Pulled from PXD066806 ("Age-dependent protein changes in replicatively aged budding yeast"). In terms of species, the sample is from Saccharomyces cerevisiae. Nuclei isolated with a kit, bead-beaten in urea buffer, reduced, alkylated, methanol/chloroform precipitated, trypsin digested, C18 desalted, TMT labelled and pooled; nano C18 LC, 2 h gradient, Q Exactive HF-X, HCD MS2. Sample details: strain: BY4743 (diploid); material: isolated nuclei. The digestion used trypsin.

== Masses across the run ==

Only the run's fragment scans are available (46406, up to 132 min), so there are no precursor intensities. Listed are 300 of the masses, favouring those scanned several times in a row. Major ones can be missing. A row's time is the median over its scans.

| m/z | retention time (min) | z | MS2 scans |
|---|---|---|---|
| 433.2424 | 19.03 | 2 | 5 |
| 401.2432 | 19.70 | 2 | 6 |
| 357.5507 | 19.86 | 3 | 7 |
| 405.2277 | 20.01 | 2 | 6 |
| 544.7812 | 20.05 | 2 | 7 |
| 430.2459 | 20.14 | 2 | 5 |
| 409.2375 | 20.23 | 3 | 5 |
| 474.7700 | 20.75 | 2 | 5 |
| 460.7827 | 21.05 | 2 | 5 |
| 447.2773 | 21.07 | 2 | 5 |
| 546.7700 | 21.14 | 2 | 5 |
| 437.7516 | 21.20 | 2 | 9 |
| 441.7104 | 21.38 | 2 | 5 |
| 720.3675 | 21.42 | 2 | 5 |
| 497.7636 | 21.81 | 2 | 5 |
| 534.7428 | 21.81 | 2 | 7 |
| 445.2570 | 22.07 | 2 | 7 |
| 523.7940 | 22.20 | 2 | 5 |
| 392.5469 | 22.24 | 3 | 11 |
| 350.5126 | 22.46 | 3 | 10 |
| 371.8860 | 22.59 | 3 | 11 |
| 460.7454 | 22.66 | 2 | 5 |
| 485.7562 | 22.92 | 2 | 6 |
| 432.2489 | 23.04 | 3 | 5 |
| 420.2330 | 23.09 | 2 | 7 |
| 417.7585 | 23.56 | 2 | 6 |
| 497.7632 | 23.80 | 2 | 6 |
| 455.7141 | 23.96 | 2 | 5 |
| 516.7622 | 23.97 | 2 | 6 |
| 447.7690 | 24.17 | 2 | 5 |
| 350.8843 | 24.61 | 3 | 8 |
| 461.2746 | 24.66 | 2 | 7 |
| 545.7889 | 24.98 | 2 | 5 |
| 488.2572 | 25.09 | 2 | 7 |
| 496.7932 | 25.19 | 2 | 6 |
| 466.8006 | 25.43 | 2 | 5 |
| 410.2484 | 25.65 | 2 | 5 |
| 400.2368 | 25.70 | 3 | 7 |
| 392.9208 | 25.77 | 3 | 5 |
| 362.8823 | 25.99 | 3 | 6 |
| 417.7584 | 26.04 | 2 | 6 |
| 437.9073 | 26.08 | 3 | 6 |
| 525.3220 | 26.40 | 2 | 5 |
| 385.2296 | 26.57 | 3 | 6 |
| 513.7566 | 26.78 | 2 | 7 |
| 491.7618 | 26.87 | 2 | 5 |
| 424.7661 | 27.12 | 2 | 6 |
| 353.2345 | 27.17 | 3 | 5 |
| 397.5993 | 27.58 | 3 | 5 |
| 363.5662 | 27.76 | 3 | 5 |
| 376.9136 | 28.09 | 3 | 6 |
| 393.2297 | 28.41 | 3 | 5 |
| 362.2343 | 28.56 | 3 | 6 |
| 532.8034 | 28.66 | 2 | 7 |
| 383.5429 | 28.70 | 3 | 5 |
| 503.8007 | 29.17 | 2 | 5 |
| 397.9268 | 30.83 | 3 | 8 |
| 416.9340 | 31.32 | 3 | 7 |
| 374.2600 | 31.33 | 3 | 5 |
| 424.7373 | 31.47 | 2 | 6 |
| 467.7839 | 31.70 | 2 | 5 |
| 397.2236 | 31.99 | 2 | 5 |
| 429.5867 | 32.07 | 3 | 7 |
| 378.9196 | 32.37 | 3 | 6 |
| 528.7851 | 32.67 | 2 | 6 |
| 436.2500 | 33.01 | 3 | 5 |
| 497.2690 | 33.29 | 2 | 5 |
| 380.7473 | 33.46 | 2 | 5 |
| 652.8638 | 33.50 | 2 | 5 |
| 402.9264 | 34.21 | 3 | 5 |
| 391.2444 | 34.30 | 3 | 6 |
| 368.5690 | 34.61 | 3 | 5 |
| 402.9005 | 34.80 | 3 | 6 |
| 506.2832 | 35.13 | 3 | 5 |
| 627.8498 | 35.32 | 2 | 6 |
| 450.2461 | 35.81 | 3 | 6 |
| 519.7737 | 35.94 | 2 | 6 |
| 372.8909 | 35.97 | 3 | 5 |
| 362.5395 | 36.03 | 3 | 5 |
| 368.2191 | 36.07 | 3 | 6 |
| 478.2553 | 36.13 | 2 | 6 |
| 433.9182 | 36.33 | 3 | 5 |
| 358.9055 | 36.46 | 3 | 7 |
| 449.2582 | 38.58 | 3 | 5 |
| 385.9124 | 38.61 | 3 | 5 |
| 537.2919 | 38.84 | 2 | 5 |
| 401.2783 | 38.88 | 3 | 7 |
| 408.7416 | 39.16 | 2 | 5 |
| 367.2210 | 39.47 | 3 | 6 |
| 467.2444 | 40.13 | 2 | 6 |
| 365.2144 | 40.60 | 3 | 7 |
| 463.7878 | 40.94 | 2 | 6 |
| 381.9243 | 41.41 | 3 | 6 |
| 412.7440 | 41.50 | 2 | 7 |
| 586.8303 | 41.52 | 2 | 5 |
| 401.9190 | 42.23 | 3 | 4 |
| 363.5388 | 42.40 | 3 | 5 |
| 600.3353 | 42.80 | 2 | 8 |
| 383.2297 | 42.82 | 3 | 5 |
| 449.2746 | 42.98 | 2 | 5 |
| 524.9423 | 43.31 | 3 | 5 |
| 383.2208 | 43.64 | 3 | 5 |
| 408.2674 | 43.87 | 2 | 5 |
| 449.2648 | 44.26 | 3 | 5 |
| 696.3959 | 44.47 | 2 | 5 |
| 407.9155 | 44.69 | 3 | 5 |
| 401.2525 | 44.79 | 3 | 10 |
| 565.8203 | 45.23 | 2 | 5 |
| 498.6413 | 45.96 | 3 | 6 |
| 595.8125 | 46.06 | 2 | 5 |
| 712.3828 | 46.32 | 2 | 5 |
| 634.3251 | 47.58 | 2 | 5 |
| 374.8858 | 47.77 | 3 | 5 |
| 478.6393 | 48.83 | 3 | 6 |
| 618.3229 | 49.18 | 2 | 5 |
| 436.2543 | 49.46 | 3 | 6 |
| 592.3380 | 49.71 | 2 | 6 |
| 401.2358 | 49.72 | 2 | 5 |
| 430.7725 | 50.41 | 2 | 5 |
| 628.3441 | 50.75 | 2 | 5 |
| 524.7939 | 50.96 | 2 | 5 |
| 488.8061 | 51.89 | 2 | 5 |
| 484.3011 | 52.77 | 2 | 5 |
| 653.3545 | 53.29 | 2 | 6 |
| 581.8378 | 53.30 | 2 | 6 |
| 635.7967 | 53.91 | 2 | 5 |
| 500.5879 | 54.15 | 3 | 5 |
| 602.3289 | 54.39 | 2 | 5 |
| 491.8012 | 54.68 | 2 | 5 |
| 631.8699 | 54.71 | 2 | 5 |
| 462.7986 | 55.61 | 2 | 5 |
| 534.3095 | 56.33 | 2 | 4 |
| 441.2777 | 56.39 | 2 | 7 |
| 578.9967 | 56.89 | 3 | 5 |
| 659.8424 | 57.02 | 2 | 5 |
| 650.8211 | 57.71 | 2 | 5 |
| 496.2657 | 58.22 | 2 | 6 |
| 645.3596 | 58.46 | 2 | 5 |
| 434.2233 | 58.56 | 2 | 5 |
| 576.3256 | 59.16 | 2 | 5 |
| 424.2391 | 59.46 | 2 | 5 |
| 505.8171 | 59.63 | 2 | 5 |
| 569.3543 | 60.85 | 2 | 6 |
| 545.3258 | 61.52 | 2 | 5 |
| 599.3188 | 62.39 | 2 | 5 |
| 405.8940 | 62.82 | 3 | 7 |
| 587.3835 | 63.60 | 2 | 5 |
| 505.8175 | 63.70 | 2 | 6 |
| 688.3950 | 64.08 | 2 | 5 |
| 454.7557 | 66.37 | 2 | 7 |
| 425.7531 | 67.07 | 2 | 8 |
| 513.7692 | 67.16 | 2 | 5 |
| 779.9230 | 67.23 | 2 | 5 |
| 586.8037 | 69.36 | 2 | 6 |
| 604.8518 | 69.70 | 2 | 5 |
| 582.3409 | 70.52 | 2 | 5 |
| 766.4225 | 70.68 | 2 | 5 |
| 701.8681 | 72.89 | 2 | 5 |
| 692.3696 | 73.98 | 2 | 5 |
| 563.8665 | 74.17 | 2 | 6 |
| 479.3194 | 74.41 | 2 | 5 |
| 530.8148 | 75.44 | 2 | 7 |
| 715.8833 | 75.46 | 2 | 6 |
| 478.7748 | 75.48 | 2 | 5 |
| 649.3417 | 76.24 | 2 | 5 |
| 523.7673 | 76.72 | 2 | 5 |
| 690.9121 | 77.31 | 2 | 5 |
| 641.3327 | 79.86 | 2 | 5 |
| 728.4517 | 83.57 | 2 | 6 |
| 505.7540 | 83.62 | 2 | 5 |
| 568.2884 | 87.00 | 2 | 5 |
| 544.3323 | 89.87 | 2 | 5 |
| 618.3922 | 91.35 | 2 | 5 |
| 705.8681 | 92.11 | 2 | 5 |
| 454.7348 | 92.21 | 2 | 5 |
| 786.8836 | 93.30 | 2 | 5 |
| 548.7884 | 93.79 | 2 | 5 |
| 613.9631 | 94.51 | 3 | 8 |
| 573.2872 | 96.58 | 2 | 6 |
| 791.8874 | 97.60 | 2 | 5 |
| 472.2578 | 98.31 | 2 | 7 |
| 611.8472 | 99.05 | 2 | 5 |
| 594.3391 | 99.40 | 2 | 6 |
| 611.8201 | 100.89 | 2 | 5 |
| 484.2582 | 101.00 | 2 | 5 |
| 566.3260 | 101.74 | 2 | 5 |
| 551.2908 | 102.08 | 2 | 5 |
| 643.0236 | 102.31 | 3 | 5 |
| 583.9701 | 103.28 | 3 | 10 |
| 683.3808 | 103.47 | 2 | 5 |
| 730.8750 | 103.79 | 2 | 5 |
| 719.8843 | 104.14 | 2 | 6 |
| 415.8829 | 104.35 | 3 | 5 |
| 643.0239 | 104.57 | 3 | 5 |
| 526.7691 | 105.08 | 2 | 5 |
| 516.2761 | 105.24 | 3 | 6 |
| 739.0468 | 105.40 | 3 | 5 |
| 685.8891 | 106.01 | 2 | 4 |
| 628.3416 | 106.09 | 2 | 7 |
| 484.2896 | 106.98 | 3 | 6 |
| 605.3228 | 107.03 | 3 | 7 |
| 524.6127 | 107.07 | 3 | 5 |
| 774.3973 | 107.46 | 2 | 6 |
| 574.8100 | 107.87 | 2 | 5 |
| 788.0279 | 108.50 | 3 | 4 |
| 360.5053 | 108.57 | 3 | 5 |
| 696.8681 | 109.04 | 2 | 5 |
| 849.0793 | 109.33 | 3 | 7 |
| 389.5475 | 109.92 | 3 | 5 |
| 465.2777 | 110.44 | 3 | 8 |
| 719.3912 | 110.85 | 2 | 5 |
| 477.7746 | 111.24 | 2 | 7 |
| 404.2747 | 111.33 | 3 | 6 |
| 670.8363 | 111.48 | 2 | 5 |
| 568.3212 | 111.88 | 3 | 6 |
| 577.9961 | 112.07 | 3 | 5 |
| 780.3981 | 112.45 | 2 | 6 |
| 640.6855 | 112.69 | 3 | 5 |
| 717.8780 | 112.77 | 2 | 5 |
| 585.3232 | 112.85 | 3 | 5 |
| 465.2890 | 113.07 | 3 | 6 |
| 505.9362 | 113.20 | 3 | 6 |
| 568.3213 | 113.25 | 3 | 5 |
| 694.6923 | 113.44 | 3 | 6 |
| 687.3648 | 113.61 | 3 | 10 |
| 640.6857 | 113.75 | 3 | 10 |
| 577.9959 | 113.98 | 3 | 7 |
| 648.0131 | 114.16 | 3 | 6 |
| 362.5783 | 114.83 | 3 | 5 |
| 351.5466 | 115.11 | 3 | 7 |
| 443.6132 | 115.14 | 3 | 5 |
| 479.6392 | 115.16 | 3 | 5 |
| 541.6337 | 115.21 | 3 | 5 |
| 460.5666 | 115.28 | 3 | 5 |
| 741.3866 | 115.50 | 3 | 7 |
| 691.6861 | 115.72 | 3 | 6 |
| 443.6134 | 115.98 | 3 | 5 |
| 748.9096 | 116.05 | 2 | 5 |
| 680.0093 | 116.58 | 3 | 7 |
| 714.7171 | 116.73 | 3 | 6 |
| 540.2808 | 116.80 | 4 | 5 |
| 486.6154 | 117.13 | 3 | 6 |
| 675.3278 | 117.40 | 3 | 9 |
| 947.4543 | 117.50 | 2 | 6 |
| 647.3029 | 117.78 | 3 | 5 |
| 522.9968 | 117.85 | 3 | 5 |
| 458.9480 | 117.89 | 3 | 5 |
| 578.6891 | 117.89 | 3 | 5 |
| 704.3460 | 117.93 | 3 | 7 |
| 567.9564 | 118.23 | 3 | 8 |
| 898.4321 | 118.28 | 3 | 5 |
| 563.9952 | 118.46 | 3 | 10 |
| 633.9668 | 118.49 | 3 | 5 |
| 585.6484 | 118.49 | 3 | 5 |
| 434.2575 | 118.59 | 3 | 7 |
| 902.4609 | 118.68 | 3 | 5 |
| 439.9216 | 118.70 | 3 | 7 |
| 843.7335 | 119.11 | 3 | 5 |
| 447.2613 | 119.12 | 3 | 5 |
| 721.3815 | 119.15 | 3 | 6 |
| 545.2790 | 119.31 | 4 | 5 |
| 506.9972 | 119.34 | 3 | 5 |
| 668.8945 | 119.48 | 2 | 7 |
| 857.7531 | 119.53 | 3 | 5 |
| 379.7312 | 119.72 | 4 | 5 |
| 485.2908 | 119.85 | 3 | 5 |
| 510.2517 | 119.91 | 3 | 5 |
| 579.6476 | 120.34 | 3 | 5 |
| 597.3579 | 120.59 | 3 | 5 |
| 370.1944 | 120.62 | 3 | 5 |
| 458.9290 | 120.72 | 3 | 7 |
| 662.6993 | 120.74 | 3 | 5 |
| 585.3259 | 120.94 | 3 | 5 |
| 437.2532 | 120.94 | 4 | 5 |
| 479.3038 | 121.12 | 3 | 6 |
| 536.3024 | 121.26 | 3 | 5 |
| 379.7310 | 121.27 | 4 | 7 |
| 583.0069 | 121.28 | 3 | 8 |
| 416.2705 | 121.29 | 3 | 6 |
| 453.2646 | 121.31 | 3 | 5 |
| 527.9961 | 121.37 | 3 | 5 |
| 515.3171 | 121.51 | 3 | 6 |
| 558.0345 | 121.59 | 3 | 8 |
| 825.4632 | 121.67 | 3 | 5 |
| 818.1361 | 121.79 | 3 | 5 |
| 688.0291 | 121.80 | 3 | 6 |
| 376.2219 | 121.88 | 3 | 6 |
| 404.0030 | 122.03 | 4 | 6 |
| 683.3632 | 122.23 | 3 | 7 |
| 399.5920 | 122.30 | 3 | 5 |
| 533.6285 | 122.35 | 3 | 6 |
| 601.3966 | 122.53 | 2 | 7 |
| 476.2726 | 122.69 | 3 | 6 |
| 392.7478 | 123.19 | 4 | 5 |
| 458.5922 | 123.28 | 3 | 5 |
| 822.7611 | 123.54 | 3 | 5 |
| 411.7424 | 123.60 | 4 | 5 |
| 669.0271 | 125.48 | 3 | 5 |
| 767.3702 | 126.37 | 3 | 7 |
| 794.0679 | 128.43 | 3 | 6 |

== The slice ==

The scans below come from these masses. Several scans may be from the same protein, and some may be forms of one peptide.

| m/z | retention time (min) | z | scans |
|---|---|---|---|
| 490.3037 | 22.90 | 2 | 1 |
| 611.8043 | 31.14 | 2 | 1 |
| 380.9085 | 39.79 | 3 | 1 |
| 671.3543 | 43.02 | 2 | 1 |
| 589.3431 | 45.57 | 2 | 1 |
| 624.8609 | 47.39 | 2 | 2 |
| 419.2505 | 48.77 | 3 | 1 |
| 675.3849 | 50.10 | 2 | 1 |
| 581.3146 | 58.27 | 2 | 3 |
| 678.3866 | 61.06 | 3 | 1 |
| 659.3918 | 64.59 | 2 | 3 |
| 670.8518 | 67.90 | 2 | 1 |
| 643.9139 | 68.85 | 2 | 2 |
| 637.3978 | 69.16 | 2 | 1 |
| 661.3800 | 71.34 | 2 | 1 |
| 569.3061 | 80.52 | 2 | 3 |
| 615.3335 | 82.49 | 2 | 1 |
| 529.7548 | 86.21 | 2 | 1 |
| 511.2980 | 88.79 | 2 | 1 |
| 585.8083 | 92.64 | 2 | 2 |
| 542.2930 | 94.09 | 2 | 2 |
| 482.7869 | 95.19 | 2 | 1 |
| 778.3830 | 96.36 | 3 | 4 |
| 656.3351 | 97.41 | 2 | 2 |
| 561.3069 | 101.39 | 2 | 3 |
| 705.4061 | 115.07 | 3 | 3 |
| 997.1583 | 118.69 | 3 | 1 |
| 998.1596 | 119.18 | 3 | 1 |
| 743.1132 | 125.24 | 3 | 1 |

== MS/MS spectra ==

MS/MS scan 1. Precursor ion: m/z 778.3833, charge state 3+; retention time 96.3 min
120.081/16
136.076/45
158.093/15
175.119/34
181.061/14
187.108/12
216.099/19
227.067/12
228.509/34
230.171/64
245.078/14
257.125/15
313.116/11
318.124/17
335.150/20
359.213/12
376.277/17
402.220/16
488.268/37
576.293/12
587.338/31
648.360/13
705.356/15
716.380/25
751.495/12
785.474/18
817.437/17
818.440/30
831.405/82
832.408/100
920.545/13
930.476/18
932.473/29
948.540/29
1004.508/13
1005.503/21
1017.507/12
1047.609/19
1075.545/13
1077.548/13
Assignments:
| m/z | ion |
|---|---|
| 175.119 | y1 +R |
| 335.150 | y2 +C(cam) |
| 576.293 | y4 +QI |
| 817.437 | y6 +LQ |
| 932.473 | y7 +D |
| 488.268 | b3 +(tmt)-GNS |
| 587.338 | b4 +V |
| 716.380 | b5 +E |
| 831.405 | b6 +D |
| 930.476 | b7 +V |
| 1017.507 | b8 +S |
| 158.093 | y1-NH3 |
| 318.124 | y2-NH3 |
| 257.125 | internal-NAA |
| 230.171 | whole tag |
Possible peptides:
* (tmt)-GNSVEDVSQNAADLQQIC(cam)R - 99%

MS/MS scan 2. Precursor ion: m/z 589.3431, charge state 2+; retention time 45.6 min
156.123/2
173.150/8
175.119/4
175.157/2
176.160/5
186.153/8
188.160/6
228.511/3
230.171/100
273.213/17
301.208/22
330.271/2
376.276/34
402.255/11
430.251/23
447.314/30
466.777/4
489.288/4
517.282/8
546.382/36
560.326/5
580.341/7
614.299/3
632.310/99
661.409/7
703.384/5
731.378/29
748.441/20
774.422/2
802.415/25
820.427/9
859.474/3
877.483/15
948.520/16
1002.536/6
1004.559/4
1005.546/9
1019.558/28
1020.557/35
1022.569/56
Assignments:
| m/z | ion |
|---|---|
| 376.276 | y1 +K(tmt) |
| 447.314 | y2 +A |
| 546.382 | y3 +V |
| 661.409 | y4 +D |
| 748.441 | y5 +S |
| 877.483 | y6 +E |
| 301.208 | b1 +(tmt)-A |
| 430.251 | b2 +E |
| 517.282 | b3 +S |
| 632.310 | b4 +D |
| 731.378 | b5 +V |
| 802.415 | b6 +A |
| 859.474 | y6-H2O |
| 614.299 | b4-H2O |
| 273.213 | a1 |
| 402.255 | a2 |
| 489.288 | a3 |
| 703.384 | a5 |
| 774.422 | a6 |
| 580.341 | parent-H2O++ |
| 230.171 | whole tag |
Possible peptides:
* (tmt)-AESDVAK(tmt) - 99%

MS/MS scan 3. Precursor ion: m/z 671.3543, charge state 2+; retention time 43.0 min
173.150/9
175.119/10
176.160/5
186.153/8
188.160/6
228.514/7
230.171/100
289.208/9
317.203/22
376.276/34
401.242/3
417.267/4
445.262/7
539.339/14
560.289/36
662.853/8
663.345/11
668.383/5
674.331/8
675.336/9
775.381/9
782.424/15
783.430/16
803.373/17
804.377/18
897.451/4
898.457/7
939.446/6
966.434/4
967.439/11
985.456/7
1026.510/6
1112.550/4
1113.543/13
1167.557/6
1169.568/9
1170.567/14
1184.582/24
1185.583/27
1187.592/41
Assignments:
| m/z | ion |
|---|---|
| 376.276 | y1 +K(tmt) |
| 539.339 | y2 +Y |
| 668.383 | y3 +E |
| 782.424 | y4 +N |
| 897.451 | y5 +D |
| 317.203 | b1 +(tmt)-S |
| 445.262 | b2 +Q |
| 560.289 | b3 +D |
| 674.331 | b4 +N |
| 803.373 | b5 +E |
| 966.434 | b6 +Y |
| 289.208 | a1 |
| 417.267 | a2 |
| 775.381 | a5 |
| 230.171 | whole tag |
Possible peptides:
* (tmt)-SQDNEYK(tmt) - 99%

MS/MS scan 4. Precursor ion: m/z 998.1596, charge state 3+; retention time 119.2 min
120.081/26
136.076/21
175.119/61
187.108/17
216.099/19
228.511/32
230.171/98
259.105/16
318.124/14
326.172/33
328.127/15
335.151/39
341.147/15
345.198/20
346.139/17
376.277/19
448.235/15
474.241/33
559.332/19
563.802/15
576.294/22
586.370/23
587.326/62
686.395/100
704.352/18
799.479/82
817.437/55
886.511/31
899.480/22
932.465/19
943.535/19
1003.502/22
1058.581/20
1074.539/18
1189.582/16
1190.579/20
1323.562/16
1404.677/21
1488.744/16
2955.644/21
Assignments:
| m/z | ion |
|---|---|
| 175.119 | y1 +R |
| 335.151 | y2 +C(cam) |
| 448.235 | y3 +I |
| 576.294 | y4 +Q |
| 704.352 | y5 +Q |
| 817.437 | y6 +L |
| 932.465 | y7 +D |
| 1003.502 | y8 +A |
| 1074.539 | y9 +A |
| 345.198 | b1 +(tmt)-D |
| 474.241 | b2 +E |
| 587.326 | b3 +I |
| 686.395 | b4 +V |
| 799.479 | b5 +L |
| 886.511 | b6 +S |
| 943.535 | b7 +G |
| 318.124 | y2-NH3 |
| 559.332 | a3 |
| 187.108 | internal-SV |
| 216.099 | internal-SQ |
| 259.105 | internal-SGN |
| 346.139 | internal-SGNS |
| 230.171 | whole tag |
Possible peptides:
* (tmt)-DEIVLSGNSVEDVSQN(deam)AADLQQIC(cam)R picked at isotope +2 - 80%
* (tmt)-DEIVLSGN(deam)SVEDVSQNAADLQQIC(cam)R picked at isotope +2 - 5%
* none of these - 15%

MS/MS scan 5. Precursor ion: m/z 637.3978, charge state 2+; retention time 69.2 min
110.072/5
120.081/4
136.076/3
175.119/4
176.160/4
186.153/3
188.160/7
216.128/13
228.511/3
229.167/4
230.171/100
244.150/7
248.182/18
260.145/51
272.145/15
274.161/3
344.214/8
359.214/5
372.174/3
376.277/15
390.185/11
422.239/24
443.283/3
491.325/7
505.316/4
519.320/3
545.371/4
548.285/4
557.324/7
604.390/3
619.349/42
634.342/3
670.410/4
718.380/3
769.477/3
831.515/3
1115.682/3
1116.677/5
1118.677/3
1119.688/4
Assignments:
| m/z | ion |
|---|---|
| 376.277 | y1 +K(tmt) |
| 505.316 | y2 +E |
| 604.390 | y3 +V |
| 831.515 | y5 +NI |
| 344.214 | b1 +(tmt)-N |
| 443.283 | b2 +V |
| 557.324 | b3 +N |
| 670.410 | b4 +I |
| 769.477 | b5 +V |
| 230.171 | whole tag |
Possible peptides:
* (tmt)-NVNIVEK(tmt) - 85%
* none of these - 15%

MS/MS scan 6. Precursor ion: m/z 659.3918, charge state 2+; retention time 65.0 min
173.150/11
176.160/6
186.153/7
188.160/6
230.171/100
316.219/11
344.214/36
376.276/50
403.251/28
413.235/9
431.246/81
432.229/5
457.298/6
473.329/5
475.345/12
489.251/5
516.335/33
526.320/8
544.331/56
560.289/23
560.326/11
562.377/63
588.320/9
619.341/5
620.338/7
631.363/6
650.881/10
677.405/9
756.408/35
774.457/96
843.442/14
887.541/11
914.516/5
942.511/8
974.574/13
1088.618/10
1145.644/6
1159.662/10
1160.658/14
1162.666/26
Assignments:
| m/z | ion |
|---|---|
| 376.276 | y1 +K(tmt) |
| 475.345 | y2 +V |
| 562.377 | y3 +S |
| 677.405 | y4 +D |
| 774.457 | y5 +P |
| 887.541 | y6 +L |
| 974.574 | y7 +S |
| 344.214 | b1 +(tmt)-N |
| 431.246 | b2 +S |
| 544.331 | b3 +L |
| 756.408 | b5 +PD |
| 843.442 | b6 +S |
| 942.511 | b7 +V |
| 413.235 | b2-H2O |
| 526.320 | b3-H2O |
| 316.219 | a1 |
| 403.251 | a2 |
| 516.335 | a3 |
| 914.516 | a7 |
| 650.881 | parent-NH3++ |
| 230.171 | whole tag |
Possible peptides:
* (tmt)-NSLPDSVK(tmt) - 99%

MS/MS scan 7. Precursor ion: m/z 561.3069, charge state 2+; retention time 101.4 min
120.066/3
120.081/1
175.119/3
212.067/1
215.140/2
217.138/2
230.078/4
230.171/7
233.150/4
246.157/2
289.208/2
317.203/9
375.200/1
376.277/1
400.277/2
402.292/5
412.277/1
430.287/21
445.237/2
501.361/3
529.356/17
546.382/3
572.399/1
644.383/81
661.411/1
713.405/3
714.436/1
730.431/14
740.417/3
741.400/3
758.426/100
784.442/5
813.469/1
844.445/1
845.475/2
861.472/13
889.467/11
Assignments:
| m/z | ion |
|---|---|
| 120.066 | y1 +T |
| 233.150 | y2 +I |
| 317.203 | b1 +(tmt)-S |
| 430.287 | b2 +L |
| 529.356 | b3 +V |
| 644.383 | b4 +D |
| 758.426 | b5 +N |
| 889.467 | b6 +M |
| 215.140 | y2-H2O |
| 412.277 | b2-H2O |
| 740.417 | b5-H2O |
| 741.400 | b5-NH3 |
| 289.208 | a1 |
| 402.292 | a2 |
| 501.361 | a3 |
| 730.431 | a5 |
| 861.472 | a6 |
| 230.078 | internal-DN |
| 230.171 | whole tag |
Possible peptides:
* (tmt)-SLVDNMIT - 99%

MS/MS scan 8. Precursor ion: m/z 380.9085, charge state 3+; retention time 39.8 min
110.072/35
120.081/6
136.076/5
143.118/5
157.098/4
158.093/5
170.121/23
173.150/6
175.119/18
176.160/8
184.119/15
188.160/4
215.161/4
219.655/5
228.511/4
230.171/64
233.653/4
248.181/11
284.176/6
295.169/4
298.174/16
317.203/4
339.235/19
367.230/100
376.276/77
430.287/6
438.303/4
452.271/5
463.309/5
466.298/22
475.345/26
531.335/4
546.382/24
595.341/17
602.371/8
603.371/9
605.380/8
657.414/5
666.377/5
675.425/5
Assignments: -
Possible peptides: no confident match

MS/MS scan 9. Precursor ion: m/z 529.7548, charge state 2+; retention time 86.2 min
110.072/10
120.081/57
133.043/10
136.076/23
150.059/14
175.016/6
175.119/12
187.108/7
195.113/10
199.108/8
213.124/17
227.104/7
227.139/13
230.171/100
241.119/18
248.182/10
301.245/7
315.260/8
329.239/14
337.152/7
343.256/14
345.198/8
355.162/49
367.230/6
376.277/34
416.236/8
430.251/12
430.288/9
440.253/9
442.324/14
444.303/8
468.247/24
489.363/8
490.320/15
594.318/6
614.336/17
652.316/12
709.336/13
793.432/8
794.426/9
Assignments: -
Possible peptides: none found

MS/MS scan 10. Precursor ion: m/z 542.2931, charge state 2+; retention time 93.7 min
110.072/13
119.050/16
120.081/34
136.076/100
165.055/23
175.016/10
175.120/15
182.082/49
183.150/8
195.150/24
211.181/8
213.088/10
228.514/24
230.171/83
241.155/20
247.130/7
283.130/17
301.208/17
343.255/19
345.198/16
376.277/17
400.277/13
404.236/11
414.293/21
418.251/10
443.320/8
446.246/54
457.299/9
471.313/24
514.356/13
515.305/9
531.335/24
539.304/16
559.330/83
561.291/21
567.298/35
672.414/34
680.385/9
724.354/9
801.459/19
Assignments:
| m/z | ion |
|---|---|
| 182.082 | y1 +Y |
| 283.130 | y2 +T |
| 345.198 | b1 +(tmt)-D |
| 446.246 | b2 +T |
| 559.330 | b3 +L |
| 672.414 | b4 +I |
| 801.459 | b5 +E |
| 418.251 | a2 |
| 531.335 | a3 |
| 136.076 | Y immonium |
| 230.171 | whole tag |
Possible peptides:
* (tmt)-DTLIETY - 99%

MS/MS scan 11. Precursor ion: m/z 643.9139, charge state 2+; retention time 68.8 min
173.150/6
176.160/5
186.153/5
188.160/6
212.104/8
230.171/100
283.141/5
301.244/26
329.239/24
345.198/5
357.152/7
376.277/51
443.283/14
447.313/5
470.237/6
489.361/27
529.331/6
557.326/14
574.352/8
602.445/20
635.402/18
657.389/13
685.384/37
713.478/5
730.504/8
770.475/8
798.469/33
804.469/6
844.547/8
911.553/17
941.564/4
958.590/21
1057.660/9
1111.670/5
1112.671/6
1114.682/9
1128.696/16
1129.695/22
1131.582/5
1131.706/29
Assignments:
| m/z | ion |
|---|---|
| 376.277 | y1 +K(tmt) |
| 489.361 | y2 +I |
| 602.445 | y3 +L |
| 730.504 | y4 +Q |
| 844.547 | y5 +N |
| 958.590 | y6 +N |
| 329.239 | b1 +(tmt)-V |
| 443.283 | b2 +N |
| 557.326 | b3 +N |
| 685.384 | b4 +Q |
| 798.469 | b5 +L |
| 911.553 | b6 +I |
| 713.478 | y4-NH3 |
| 941.564 | y6-NH3 |
| 301.244 | a1 |
| 529.331 | a3 |
| 657.389 | a4 |
| 770.475 | a5 |
| 635.402 | parent-NH3++ |
| 357.152 | internal-NNQ |
| 470.237 | internal-NNQL |
| 230.171 | whole tag |
Possible peptides:
* (tmt)-VNNQLIK(tmt) - 99%

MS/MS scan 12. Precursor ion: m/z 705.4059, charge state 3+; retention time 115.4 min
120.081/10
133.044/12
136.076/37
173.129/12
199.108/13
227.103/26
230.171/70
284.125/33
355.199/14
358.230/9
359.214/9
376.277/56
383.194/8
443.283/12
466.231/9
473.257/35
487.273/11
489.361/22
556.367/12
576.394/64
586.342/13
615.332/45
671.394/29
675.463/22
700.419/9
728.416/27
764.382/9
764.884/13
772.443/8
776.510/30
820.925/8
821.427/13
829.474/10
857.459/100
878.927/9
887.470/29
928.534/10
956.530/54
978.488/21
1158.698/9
Assignments:
| m/z | ion |
|---|---|
| 376.277 | y1 +K(tmt) |
| 489.361 | y2 +I |
| 576.394 | y3 +S |
| 675.463 | y4 +V |
| 776.510 | y5 +T |
| 1158.698 | y9 |
| 359.214 | b1 +(tmt)-E |
| 487.273 | b2 +Q |
| 615.332 | b3 +Q |
| 728.416 | b4 +I |
| 857.459 | b5 +E |
| 956.530 | b6 +V |
| 700.419 | a4 |
| 928.534 | a6 |
| 199.108 | internal-PE-CO |
| 227.103 | internal-PE |
| 284.125 | internal-PEG |
| 383.194 | internal-VPEG |
| 230.171 | whole tag |
Possible peptides:
* (tmt)-EQQIEVPEGVTVSIK(tmt) - 99%

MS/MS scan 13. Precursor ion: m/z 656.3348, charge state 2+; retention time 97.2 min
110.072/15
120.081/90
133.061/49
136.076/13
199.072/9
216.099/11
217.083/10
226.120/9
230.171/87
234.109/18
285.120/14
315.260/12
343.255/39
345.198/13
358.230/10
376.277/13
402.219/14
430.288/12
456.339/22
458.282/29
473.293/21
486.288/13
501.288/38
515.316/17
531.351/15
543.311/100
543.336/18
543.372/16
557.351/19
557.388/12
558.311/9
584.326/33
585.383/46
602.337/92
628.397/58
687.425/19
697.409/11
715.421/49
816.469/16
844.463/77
Assignments:
| m/z | ion |
|---|---|
| 133.061 | y1 +N |
| 234.109 | y2 +T |
| 345.198 | b1 +(tmt)-D |
| 402.219 | b2 +G |
| 501.288 | b3 +V |
| 602.337 | b4 +T |
| 715.421 | b5 +I |
| 844.463 | b6 +E |
| 216.099 | y2-H2O |
| 217.083 | y2-NH3 |
| 584.326 | b4-H2O |
| 697.409 | b5-H2O |
| 473.293 | a3 |
| 687.425 | a5 |
| 816.469 | a6 |
| 120.081 | F immonium |
| 230.171 | whole tag |
Possible peptides:
* (tmt)-DGVTIEFSTN - 99%

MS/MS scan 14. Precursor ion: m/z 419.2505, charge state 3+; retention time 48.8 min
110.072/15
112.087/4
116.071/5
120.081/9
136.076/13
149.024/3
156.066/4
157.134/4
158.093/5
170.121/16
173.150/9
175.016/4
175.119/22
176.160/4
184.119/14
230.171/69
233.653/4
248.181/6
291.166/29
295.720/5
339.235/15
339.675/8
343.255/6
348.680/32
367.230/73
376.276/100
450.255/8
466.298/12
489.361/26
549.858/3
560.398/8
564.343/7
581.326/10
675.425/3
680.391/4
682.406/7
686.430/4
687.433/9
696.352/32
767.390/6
Assignments:
| m/z | ion |
|---|---|
| 376.276 | y1 +K(tmt) |
| 489.361 | y2 +I |
| 560.398 | y3 +A |
| 675.425 | y4 +D |
| 367.230 | b1 +(tmt)-H |
| 184.119 | b1++ |
| 466.298 | b2 +V |
| 233.653 | b2++ |
| 581.326 | b3 +D |
| 291.166 | b3++ |
| 696.352 | b4 +D |
| 348.680 | b4++ |
| 767.390 | b5 +A |
| 339.675 | b4-H2O++ |
| 339.235 | a1 |
| 110.072 | H immonium |
| 230.171 | whole tag |
Possible peptides:
* (tmt)-HVDDAIK(tmt) - 99%

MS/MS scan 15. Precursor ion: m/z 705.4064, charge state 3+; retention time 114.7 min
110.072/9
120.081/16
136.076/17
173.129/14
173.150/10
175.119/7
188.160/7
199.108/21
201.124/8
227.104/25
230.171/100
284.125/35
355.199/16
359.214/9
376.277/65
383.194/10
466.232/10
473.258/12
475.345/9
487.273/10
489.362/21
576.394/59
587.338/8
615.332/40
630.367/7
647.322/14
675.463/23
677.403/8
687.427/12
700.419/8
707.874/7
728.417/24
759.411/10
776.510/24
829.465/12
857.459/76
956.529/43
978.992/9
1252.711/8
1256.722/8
Same precursor as scan 12. The peaks in common include scan 12's b4, b5, b6, y1, y2, y3, y4 and y5.
Assignments:
| m/z | ion |
|---|---|
| 376.277 | y1 +K(tmt) |
| 489.362 | y2 +I |
| 576.394 | y3 +S |
| 675.463 | y4 +V |
| 776.510 | y5 +T |
| 359.214 | b1 +(tmt)-E |
| 487.273 | b2 +Q |
| 615.332 | b3 +Q |
| 728.417 | b4 +I |
| 857.459 | b5 +E |
| 956.529 | b6 +V |
| 587.338 | a3 |
| 700.419 | a4 |
| 829.465 | a5 |
| 173.129 | internal-VT-CO |
| 199.108 | internal-PE-CO |
| 201.124 | internal-VT |
| 227.104 | internal-PE |
| 284.125 | internal-PEG |
| 383.194 | internal-VPEG |
| 230.171 | whole tag |
Possible peptides:
* (tmt)-EQQIEVPEGVTVSIK(tmt) - 99%

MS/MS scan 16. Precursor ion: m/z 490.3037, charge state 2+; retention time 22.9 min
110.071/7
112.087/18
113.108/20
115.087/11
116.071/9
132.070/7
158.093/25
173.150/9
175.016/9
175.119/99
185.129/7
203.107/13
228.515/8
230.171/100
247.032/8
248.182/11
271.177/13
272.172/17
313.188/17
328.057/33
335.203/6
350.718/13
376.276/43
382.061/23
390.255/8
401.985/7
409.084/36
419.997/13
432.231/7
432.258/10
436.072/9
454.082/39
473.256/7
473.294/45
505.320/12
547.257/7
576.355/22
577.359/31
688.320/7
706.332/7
Assignments: -
Possible peptides: none found

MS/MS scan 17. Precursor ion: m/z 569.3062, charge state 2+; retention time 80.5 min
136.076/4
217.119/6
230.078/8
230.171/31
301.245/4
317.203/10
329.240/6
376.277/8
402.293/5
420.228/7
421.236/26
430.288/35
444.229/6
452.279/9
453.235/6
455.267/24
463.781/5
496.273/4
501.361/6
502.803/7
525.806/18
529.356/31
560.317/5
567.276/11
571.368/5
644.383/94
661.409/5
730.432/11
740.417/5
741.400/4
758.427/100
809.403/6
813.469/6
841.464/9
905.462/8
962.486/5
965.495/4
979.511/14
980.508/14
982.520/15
Relative to scan 7, the neutral mass is about 16.00 Da heavier. Shared peaks include that scan's b1, b2, b3, b4 and b5. Moved by the same mass: that scan's b6 to 905.462.
Assignments:
| m/z | ion |
|---|---|
| 317.203 | b1 +(tmt)-S |
| 430.288 | b2 +L |
| 529.356 | b3 +V |
| 644.383 | b4 +D |
| 758.427 | b5 +N |
| 905.462 | b6 +M(ox) |
| 740.417 | b5-H2O |
| 741.400 | b5-NH3 |
| 841.464 | b6-CH4SO |
| 402.293 | a2 |
| 501.361 | a3 |
| 730.432 | a5 |
| 230.078 | internal-DN |
| 230.171 | whole tag |
Possible peptides:
* (tmt)-SLVDNM(ox)IT - 99%

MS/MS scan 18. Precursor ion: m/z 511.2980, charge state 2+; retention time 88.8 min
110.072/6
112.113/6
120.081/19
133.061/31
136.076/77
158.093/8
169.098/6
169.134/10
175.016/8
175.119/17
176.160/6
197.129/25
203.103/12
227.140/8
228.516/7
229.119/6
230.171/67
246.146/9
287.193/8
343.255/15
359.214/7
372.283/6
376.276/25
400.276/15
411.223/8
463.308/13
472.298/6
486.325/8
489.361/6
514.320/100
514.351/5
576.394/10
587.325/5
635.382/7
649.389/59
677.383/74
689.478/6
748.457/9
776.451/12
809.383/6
Assignments:
| m/z | ion |
|---|---|
| 133.061 | y1 +N |
| 246.146 | y2 +I |
| 287.193 | b1 +(tmt)-G |
| 400.276 | b2 +I |
| 514.320 | b3 +N |
| 677.383 | b4 +Y |
| 776.451 | b5 +V |
| 229.119 | y2-NH3 |
| 372.283 | a2 |
| 486.325 | a3 |
| 649.389 | a4 |
| 748.457 | a5 |
| 136.076 | Y immonium |
| 230.171 | whole tag |
Possible peptides:
* (tmt)-GINYVIN - 98%

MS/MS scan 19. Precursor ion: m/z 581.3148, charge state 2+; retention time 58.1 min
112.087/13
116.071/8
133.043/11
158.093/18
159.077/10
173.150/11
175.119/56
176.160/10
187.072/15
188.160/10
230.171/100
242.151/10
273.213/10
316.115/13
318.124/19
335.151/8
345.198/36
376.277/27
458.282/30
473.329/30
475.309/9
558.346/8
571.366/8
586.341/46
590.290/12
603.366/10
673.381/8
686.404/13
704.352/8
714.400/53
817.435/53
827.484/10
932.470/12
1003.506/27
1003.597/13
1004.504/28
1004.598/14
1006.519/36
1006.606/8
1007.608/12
Against scan 1, the neutral mass is about 1171.51 Da lighter. Shared peaks include that scan's y1, y2 and y6.
Assignments:
| m/z | ion |
|---|---|
| 175.119 | y1 +R |
| 335.151 | y2 +C(cam) |
| 704.352 | y5 +QQI |
| 817.435 | y6 +L |
| 345.198 | b1 +(tmt)-D |
| 458.282 | b2 +L |
| 586.341 | b3 +Q |
| 714.400 | b4 +Q |
| 827.484 | b5 +I |
| 158.093 | y1-NH3 |
| 318.124 | y2-NH3 |
| 558.346 | a3 |
| 686.404 | a4 |
| 242.151 | internal-LQ |
| 112.087 | R-NH3 immonium |
| 133.043 | C(cam) immonium |
| 230.171 | whole tag |
Possible peptides:
* (tmt)-DLQQIC(cam)R - 99%

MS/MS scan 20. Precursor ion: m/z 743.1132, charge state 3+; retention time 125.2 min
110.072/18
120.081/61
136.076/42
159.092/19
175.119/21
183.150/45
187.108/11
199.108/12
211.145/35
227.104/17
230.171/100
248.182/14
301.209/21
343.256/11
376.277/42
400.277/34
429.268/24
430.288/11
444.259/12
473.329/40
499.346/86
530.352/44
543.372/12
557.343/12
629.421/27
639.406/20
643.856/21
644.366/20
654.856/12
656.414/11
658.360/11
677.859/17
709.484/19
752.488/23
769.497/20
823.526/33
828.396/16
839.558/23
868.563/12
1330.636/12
Assignments:
| m/z | ion |
|---|---|
| 175.119 | y1 +R |
| 444.259 | y4 +APT |
| 557.343 | y5 +L |
| 656.414 | y6 +V |
| 769.497 | y7 +L |
| 868.563 | y8 +V |
| 301.209 | b1 +(tmt)-A |
| 429.268 | b2 +Q |
| 639.406 | b4 +PL |
| 752.488 | b5 +L |
| 823.526 | b6 +A |
| 230.171 | whole tag |
Possible peptides:
* (tmt)-AQPLLAPGDGPIVLVLAPTR - 99%

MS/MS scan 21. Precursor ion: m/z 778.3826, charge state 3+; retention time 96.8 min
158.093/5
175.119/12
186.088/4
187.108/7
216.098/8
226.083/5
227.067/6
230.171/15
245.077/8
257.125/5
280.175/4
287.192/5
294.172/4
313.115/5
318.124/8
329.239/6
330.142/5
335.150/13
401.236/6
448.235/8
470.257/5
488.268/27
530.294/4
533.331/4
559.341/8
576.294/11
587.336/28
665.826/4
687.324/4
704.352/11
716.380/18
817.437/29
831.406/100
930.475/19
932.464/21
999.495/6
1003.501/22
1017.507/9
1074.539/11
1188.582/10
The same precursor as scan 1. Recurring here: scan 1's b6, b7, b8, y1, y2, y4, y6 and y7.
Assignments:
| m/z | ion |
|---|---|
| 175.119 | y1 +R |
| 335.150 | y2 +C(cam) |
| 448.235 | y3 +I |
| 576.294 | y4 +Q |
| 704.352 | y5 +Q |
| 817.437 | y6 +L |
| 932.464 | y7 +D |
| 1003.501 | y8 +A |
| 1074.539 | y9 +A |
| 1188.582 | y10 +N |
| 287.192 | b1 +(tmt)-G |
| 401.236 | b2 +N |
| 488.268 | b3 +S |
| 587.336 | b4 +V |
| 716.380 | b5 +E |
| 831.406 | b6 +D |
| 930.475 | b7 +V |
| 1017.507 | b8 +S |
| 158.093 | y1-NH3 |
| 318.124 | y2-NH3 |
| 687.324 | y5-NH3 |
| 470.257 | b3-H2O |
| 999.495 | b8-H2O |
| 559.341 | a4 |
| 186.088 | internal-NA |
| 187.108 | internal-SV |
| 216.098 | internal-SQ |
| 227.067 | internal-ED-H2O |
| 245.077 | internal-ED |
| 257.125 | internal-QQ |
| 330.142 | internal-SQN |
| 230.171 | whole tag |
Possible peptides:
* (tmt)-GNSVEDVSQNAADLQQIC(cam)R - 99%

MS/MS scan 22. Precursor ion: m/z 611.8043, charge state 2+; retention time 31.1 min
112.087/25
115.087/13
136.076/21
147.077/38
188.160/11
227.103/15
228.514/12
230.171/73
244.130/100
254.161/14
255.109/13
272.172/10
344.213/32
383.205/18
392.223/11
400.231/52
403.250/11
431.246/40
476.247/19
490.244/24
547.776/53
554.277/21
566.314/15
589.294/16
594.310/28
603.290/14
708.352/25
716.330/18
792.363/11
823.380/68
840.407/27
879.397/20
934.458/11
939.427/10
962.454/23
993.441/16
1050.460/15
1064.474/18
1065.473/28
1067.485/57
Assignments:
| m/z | ion |
|---|---|
| 147.077 | y1 +Q |
| 244.130 | y2 +P |
| 400.231 | y3 +R |
| 792.363 | y6 +YND |
| 879.397 | y7 +S |
| 344.213 | b1 +(tmt)-N |
| 431.246 | b2 +S |
| 594.310 | b3 +Y |
| 708.352 | b4 +N |
| 823.380 | b5 +D |
| 490.244 | b6++ +R |
| 227.103 | y2-NH3 |
| 383.205 | y3-NH3 |
| 962.454 | b6-NH3 |
| 403.250 | a2 |
| 566.314 | a3 |
| 603.290 | parent-NH3++ |
| 254.161 | internal-RP |
| 112.087 | R-NH3 immonium |
| 136.076 | Y immonium |
| 230.171 | whole tag |
Possible peptides:
* (tmt)-NSYNDRPQ - 99%

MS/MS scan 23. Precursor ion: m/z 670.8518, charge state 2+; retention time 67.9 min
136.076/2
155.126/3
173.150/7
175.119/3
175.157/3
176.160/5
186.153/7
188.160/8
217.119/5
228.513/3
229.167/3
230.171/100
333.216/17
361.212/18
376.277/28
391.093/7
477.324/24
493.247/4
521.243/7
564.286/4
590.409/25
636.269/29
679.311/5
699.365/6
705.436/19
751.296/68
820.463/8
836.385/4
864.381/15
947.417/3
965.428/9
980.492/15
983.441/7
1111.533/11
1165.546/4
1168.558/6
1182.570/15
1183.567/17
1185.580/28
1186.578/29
Assignments:
| m/z | ion |
|---|---|
| 376.277 | y1 +K(tmt) |
| 477.324 | y2 +T |
| 590.409 | y3 +I |
| 705.436 | y4 +D |
| 820.463 | y5 +D |
| 980.492 | y6 +C(cam) |
| 361.212 | b1 +(tmt)-M |
| 521.243 | b2 +C(cam) |
| 636.269 | b3 +D |
| 751.296 | b4 +D |
| 864.381 | b5 +I |
| 965.428 | b6 +T |
| 947.417 | b6-H2O |
| 333.216 | a1 |
| 493.247 | a2 |
| 836.385 | a5 |
| 391.093 | internal-C(cam)DD |
| 230.171 | whole tag |
Possible peptides:
* (tmt)-MC(cam)DDITK(tmt) - 99%

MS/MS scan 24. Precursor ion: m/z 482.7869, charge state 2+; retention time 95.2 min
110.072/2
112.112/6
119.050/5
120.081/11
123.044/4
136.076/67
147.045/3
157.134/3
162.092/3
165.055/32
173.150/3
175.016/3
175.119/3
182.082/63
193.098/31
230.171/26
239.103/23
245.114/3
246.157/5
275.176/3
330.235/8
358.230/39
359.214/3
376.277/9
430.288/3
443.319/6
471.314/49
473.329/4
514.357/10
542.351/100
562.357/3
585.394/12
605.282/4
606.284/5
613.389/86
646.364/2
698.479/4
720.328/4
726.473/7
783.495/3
Assignments:
| m/z | ion |
|---|---|
| 182.082 | y1 +Y |
| 239.103 | y2 +G |
| 358.230 | b1 +(tmt)-Q |
| 471.314 | b2 +L |
| 542.351 | b3 +A |
| 613.389 | b4 +A |
| 726.473 | b5 +L |
| 783.495 | b6 +G |
| 330.235 | a1 |
| 443.319 | a2 |
| 514.357 | a3 |
| 585.394 | a4 |
| 698.479 | a5 |
| 136.076 | Y immonium |
| 230.171 | whole tag |
Possible peptides:
* (tmt)-QLAALGY - 98%

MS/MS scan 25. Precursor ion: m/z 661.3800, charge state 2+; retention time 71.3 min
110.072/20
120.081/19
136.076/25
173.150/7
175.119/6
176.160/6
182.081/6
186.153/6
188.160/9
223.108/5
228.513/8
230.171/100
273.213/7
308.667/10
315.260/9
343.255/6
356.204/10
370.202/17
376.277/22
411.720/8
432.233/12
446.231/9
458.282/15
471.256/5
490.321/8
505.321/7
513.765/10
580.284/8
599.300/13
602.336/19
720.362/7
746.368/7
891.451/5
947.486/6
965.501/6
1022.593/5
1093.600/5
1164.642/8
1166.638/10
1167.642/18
Assignments:
| m/z | ion |
|---|---|
| 376.277 | y1 +K(tmt) |
| 490.321 | y2 +N |
| 343.255 | b1 +(tmt)-L |
| 458.282 | b2 +D |
| 315.260 | a1 |
| 230.171 | whole tag |
Possible peptides:
* (tmt)-LDC(cam)TINK(tmt) - 90%

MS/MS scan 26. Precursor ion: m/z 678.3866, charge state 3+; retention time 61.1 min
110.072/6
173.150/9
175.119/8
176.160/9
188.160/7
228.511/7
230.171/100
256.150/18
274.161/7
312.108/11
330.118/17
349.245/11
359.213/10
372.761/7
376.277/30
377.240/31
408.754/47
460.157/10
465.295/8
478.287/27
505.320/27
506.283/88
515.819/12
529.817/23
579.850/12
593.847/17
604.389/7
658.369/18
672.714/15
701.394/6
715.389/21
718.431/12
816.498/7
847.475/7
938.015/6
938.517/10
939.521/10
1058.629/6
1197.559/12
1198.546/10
Assignments:
| m/z | ion |
|---|---|
| 376.277 | y1 +K(tmt) |
| 505.320 | y2 +E |
| 604.389 | y3 +V |
| 718.431 | y4 +N |
| 847.475 | y5 +E |
| 816.498 | b3 +(tmt)-NK(tmt)D |
| 408.754 | b3++ |
| 465.295 | b4++ +L |
| 1058.629 | b5 +E |
| 529.817 | b5++ |
| 593.847 | b6++ +Q |
| 658.369 | b7++ +E |
| 715.389 | b8++ +N |
| 672.714 | parent-NH3+++ |
| 230.171 | whole tag |
Possible peptides:
* (tmt)-NK(tmt)DLEQENVEK(tmt) - 99%

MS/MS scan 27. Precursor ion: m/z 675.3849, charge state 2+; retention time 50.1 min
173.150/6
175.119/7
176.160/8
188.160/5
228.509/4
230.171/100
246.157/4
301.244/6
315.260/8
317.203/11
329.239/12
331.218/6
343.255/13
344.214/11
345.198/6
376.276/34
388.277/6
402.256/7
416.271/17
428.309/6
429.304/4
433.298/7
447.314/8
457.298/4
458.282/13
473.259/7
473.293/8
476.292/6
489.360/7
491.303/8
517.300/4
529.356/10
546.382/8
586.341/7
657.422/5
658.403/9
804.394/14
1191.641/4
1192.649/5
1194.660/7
Compared with scan 2, the neutral mass is about 172.08 Da heavier. Recurring here: scan 2's y1, y2 and y3. Moved by the same mass: scan 2's b1 to 473.293 (b3 here), b4 to 804.394 (b6 here).
Assignments:
| m/z | ion |
|---|---|
| 376.276 | y1 +K(tmt) |
| 447.314 | y2 +A |
| 546.382 | y3 +V |
| 331.218 | b1 +(tmt)-T |
| 402.256 | b2 +A |
| 473.293 | b3 +A |
| 804.394 | b6 +ESD |
| 429.304 | y2-H2O |
| 529.356 | y3-NH3 |
| 230.171 | whole tag |
Possible peptides:
* (tmt)-TAAESDVAK(tmt) - 99%

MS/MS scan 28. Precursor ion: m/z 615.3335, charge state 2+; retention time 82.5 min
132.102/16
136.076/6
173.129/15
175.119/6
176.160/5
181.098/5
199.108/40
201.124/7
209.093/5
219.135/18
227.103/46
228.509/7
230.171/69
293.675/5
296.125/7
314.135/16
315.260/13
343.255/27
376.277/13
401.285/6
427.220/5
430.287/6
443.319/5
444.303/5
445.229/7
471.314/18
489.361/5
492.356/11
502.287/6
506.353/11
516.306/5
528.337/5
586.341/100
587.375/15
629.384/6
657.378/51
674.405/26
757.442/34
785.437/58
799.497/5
Assignments:
| m/z | ion |
|---|---|
| 132.102 | y1 +I |
| 219.135 | y2 +S |
| 445.229 | y4 +PE |
| 343.255 | b1 +(tmt)-L |
| 471.314 | b2 +Q |
| 586.341 | b3 +D |
| 657.378 | b4 +A |
| 785.437 | b5 +Q |
| 201.124 | y2-H2O |
| 427.220 | y4-H2O |
| 315.260 | a1 |
| 443.319 | a2 |
| 629.384 | a4 |
| 757.442 | a5 |
| 199.108 | internal-PE-CO |
| 209.093 | internal-PE-H2O |
| 227.103 | internal-PE |
| 296.125 | internal-PES-H2O |
| 314.135 | internal-PES |
| 230.171 | whole tag |
Possible peptides:
* (tmt)-LQDAQPESI - 99%

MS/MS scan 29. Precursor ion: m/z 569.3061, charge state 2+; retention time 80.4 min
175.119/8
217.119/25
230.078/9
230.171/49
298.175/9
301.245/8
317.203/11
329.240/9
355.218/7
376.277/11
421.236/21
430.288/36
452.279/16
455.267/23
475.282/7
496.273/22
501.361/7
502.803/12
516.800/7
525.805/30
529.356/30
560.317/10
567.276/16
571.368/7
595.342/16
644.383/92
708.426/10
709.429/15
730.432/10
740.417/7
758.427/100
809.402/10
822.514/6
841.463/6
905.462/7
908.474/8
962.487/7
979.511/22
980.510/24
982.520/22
Same precursor as scan 17 and at about the same time. Shared peaks include scan 17's b1, b2, b3, b4, b5 and b6.
Assignments:
| m/z | ion |
|---|---|
| 317.203 | b1 +(tmt)-S |
| 430.288 | b2 +L |
| 529.356 | b3 +V |
| 644.383 | b4 +D |
| 758.427 | b5 +N |
| 905.462 | b6 +M(ox) |
| 740.417 | b5-H2O |
| 841.463 | b6-CH4SO |
| 501.361 | a3 |
| 730.432 | a5 |
| 230.171 | whole tag |
Possible peptides:
* (tmt)-SLVDNM(ox)IT - 99%

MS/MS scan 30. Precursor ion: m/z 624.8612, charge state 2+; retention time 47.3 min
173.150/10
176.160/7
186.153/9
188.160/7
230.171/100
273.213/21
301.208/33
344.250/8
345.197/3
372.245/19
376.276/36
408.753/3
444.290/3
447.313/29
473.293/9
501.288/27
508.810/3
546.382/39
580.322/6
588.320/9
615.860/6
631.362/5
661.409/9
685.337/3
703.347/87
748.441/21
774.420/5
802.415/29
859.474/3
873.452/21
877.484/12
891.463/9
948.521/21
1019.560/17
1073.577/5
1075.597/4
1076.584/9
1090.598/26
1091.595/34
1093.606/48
Compared with scan 2, this peptide measures about 71.04 Da heavier. Shared peaks include scan 2's b1, y1, y2, y3, y4, y5 and y6. Moved by the same mass: scan 2's b2 to 501.288 (b3 here), b3 to 588.320 (b4 here), b4 to 703.347 (b5 here), b5 to 802.415 (b6 here), b6 to 873.452 (b7 here).
Assignments:
| m/z | ion |
|---|---|
| 376.276 | y1 +K(tmt) |
| 447.313 | y2 +A |
| 546.382 | y3 +V |
| 661.409 | y4 +D |
| 748.441 | y5 +S |
| 877.484 | y6 +E |
| 948.521 | y7 +A |
| 301.208 | b1 +(tmt)-A |
| 372.245 | b2 +A |
| 501.288 | b3 +E |
| 588.320 | b4 +S |
| 703.347 | b5 +D |
| 802.415 | b6 +V |
| 873.452 | b7 +A |
| 859.474 | y6-H2O |
| 685.337 | b5-H2O |
| 273.213 | a1 |
| 344.250 | a2 |
| 473.293 | a3 |
| 774.420 | a6 |
| 615.860 | parent-H2O++ |
| 230.171 | whole tag |
Possible peptides:
* (tmt)-AAESDVAK(tmt) - 99%

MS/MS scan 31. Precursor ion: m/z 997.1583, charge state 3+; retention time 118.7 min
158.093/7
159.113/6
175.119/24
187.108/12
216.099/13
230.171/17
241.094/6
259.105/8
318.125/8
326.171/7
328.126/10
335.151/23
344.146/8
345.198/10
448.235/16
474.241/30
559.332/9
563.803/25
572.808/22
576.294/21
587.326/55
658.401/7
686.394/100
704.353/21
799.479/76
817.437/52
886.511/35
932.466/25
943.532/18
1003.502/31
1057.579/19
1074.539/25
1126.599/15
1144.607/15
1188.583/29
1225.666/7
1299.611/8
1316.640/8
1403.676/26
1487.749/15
Relative to scan 1, the neutral mass is about 656.33 Da heavier. The peaks in common include that scan's y1, y2, y4, y6 and y7. Shifted by that mass: scan 1's b3 to 1144.607 (b9 here), b6 to 1487.749 (b12 here).
Assignments:
| m/z | ion |
|---|---|
| 175.119 | y1 +R |
| 335.151 | y2 +C(cam) |
| 448.235 | y3 +I |
| 576.294 | y4 +Q |
| 704.353 | y5 +Q |
| 817.437 | y6 +L |
| 932.466 | y7 +D |
| 1003.502 | y8 +A |
| 1074.539 | y9 +A |
| 1188.583 | y10 +N |
| 1316.640 | y11 +Q |
| 1403.676 | y12 +S |
| 345.198 | b1 +(tmt)-D |
| 474.241 | b2 +E |
| 587.326 | b3 +I |
| 686.394 | b4 +V |
| 799.479 | b5 +L |
| 886.511 | b6 +S |
| 943.532 | b7 +G |
| 1057.579 | b8 +N |
| 1144.607 | b9 +S |
| 1487.749 | b12 +VED |
| 158.093 | y1-NH3 |
| 318.125 | y2-NH3 |
| 1299.611 | y11-NH3 |
| 1126.599 | b9-H2O |
| 1225.666 | b10-H2O |
| 559.332 | a3 |
| 658.401 | a4 |
| 159.113 | internal-SV-CO |
| 187.108 | internal-SV |
| 216.099 | internal-SQ |
| 241.094 | internal-SGN-H2O |
| 259.105 | internal-SGN |
| 344.146 | internal-VED |
| 230.171 | whole tag |
Possible peptides:
* (tmt)-DEIVLSGNSVEDVSQNAADLQQIC(cam)R - 99%

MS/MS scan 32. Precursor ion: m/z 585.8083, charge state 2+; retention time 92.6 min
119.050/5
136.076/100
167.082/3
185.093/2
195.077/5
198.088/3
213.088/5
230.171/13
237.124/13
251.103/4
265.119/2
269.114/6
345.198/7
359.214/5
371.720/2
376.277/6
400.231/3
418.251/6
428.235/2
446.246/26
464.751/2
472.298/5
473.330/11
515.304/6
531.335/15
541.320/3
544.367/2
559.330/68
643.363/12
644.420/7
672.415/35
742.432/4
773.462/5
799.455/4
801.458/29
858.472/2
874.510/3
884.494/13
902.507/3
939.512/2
Relative to scan 10, this peptide measures about 87.03 Da heavier. Shared peaks include scan 10's b1, b2, b3, b4 and b5. Shifted by that mass: that scan's y1 to 269.114 (y2 here).
Assignments:
| m/z | ion |
|---|---|
| 269.114 | y2 +YS |
| 345.198 | b1 +(tmt)-D |
| 446.246 | b2 +T |
| 559.330 | b3 +L |
| 672.415 | b4 +I |
| 801.458 | b5 +E |
| 902.507 | b6 +T |
| 251.103 | y2-H2O |
| 428.235 | b2-H2O |
| 541.320 | b3-H2O |
| 884.494 | b6-H2O |
| 418.251 | a2 |
| 531.335 | a3 |
| 644.420 | a4 |
| 773.462 | a5 |
| 874.510 | a6 |
| 237.124 | internal-TY-CO |
| 265.119 | internal-TY |
| 136.076 | Y immonium |
| 230.171 | whole tag |
Possible peptides:
* (tmt)-DTLIETYS - 90%

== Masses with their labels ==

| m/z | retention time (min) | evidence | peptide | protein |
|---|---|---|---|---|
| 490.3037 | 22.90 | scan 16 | unknown | - |
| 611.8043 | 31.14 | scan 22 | (tmt)-NSYNDRPQ | DBP2 |
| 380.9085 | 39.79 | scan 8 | unknown | - |
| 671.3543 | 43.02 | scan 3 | (tmt)-SQDNEYK(tmt) | DBP2 |
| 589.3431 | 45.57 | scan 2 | (tmt)-AESDVAK(tmt) | RPL16A |
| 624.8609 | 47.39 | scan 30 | (tmt)-AAESDVAK(tmt) | RPL16A |
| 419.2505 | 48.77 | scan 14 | (tmt)-HVDDAIK(tmt) | UTP5 |
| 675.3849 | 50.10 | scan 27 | (tmt)-TAAESDVAK(tmt) | RPL16A |
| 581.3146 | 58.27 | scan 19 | (tmt)-DLQQIC(cam)R | RPL9A (or a close relative) |
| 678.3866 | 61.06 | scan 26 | (tmt)-NK(tmt)DLEQENVEK(tmt) | TPM1 |
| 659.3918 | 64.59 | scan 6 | (tmt)-NSLPDSVK(tmt) | TIF6 |
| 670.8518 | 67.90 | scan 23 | (tmt)-MC(cam)DDITK(tmt) | DBP2 |
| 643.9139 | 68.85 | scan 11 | (tmt)-VNNQLIK(tmt) | RPL9A (or a close relative) |
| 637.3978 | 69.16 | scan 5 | (tmt)-NVNIVEK(tmt) | RPL9A (or a close relative) |
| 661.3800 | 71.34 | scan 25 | (tmt)-LDC(cam)TINK(tmt) | UTP5 |
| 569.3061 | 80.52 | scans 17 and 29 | (tmt)-SLVDNM(ox)IT | RPL9A (or a close relative) |
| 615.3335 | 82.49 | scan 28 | (tmt)-LQDAQPESI | TIF6 |
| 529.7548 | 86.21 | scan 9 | unknown | - |
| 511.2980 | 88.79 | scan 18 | (tmt)-GINYVIN | DBP2 |
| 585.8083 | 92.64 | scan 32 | (tmt)-DTLIETYS | TIF6 |
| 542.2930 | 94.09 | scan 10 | (tmt)-DTLIETY | TIF6 |
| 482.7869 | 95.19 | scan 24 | (tmt)-QLAALGY | RPL16A |
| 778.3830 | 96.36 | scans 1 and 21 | (tmt)-GNSVEDVSQNAADLQQIC(cam)R | RPL9A (or a close relative) |
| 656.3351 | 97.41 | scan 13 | (tmt)-DGVTIEFSTN | RPL9A (or a close relative) |
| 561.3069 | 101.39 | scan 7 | (tmt)-SLVDNMIT | RPL9A (or a close relative) |
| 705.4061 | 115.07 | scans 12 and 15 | (tmt)-EQQIEVPEGVTVSIK(tmt) | RPL9A |
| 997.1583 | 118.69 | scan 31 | (tmt)-DEIVLSGNSVEDVSQNAADLQQIC(cam)R | RPL9A (or a close relative) |
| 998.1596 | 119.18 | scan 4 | (tmt)-DEIVLSGNSVEDVSQN(deam)AADLQQIC(cam)R picked at isotope +2 (uncertain) | RPL9A (or a close relative) |
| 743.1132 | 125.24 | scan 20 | (tmt)-AQPLLAPGDGPIVLVLAPTR | DBP2 |

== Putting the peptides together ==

- Scans 1, 4, 5, 7, 11, 12, 13, 15, 17, 19, 21, 29 and 31: 8 peptides of Large ribosomal subunit protein uL6A (RPL9A, P05738). These scans cover residues 7-21, 48-54, 73-80, 100-106, 130-139 and 142-166 of its 191 residues. 7 of the peptides could also come from a close relative.
- Scans 2, 24, 27 and 30: 4 peptides of Large ribosomal subunit protein uL13A (RPL16A, P26784). These scans cover residues 184-199 of its 199 residues.
- Scans 3, 18, 20, 22 and 23: 5 peptides of ATP-dependent RNA helicase DBP2 (DBP2, P24783). These scans cover residues 31-38, 177-196, 356-362, 372-378 and 428-434 of its 546 residues.
- Scans 6, 10, 28 and 32: 4 peptides of Eukaryotic translation initiation factor 6 (TIF6, Q12522). These scans cover residues 86-93, 224-232 and 238-245 of its 245 residues.
- Scans 14 and 25: 2 peptides of U3 small nucleolar RNA-associated protein 5 (UTP5, Q04177). These scans cover residues 371-377 and 547-553 of its 643 residues.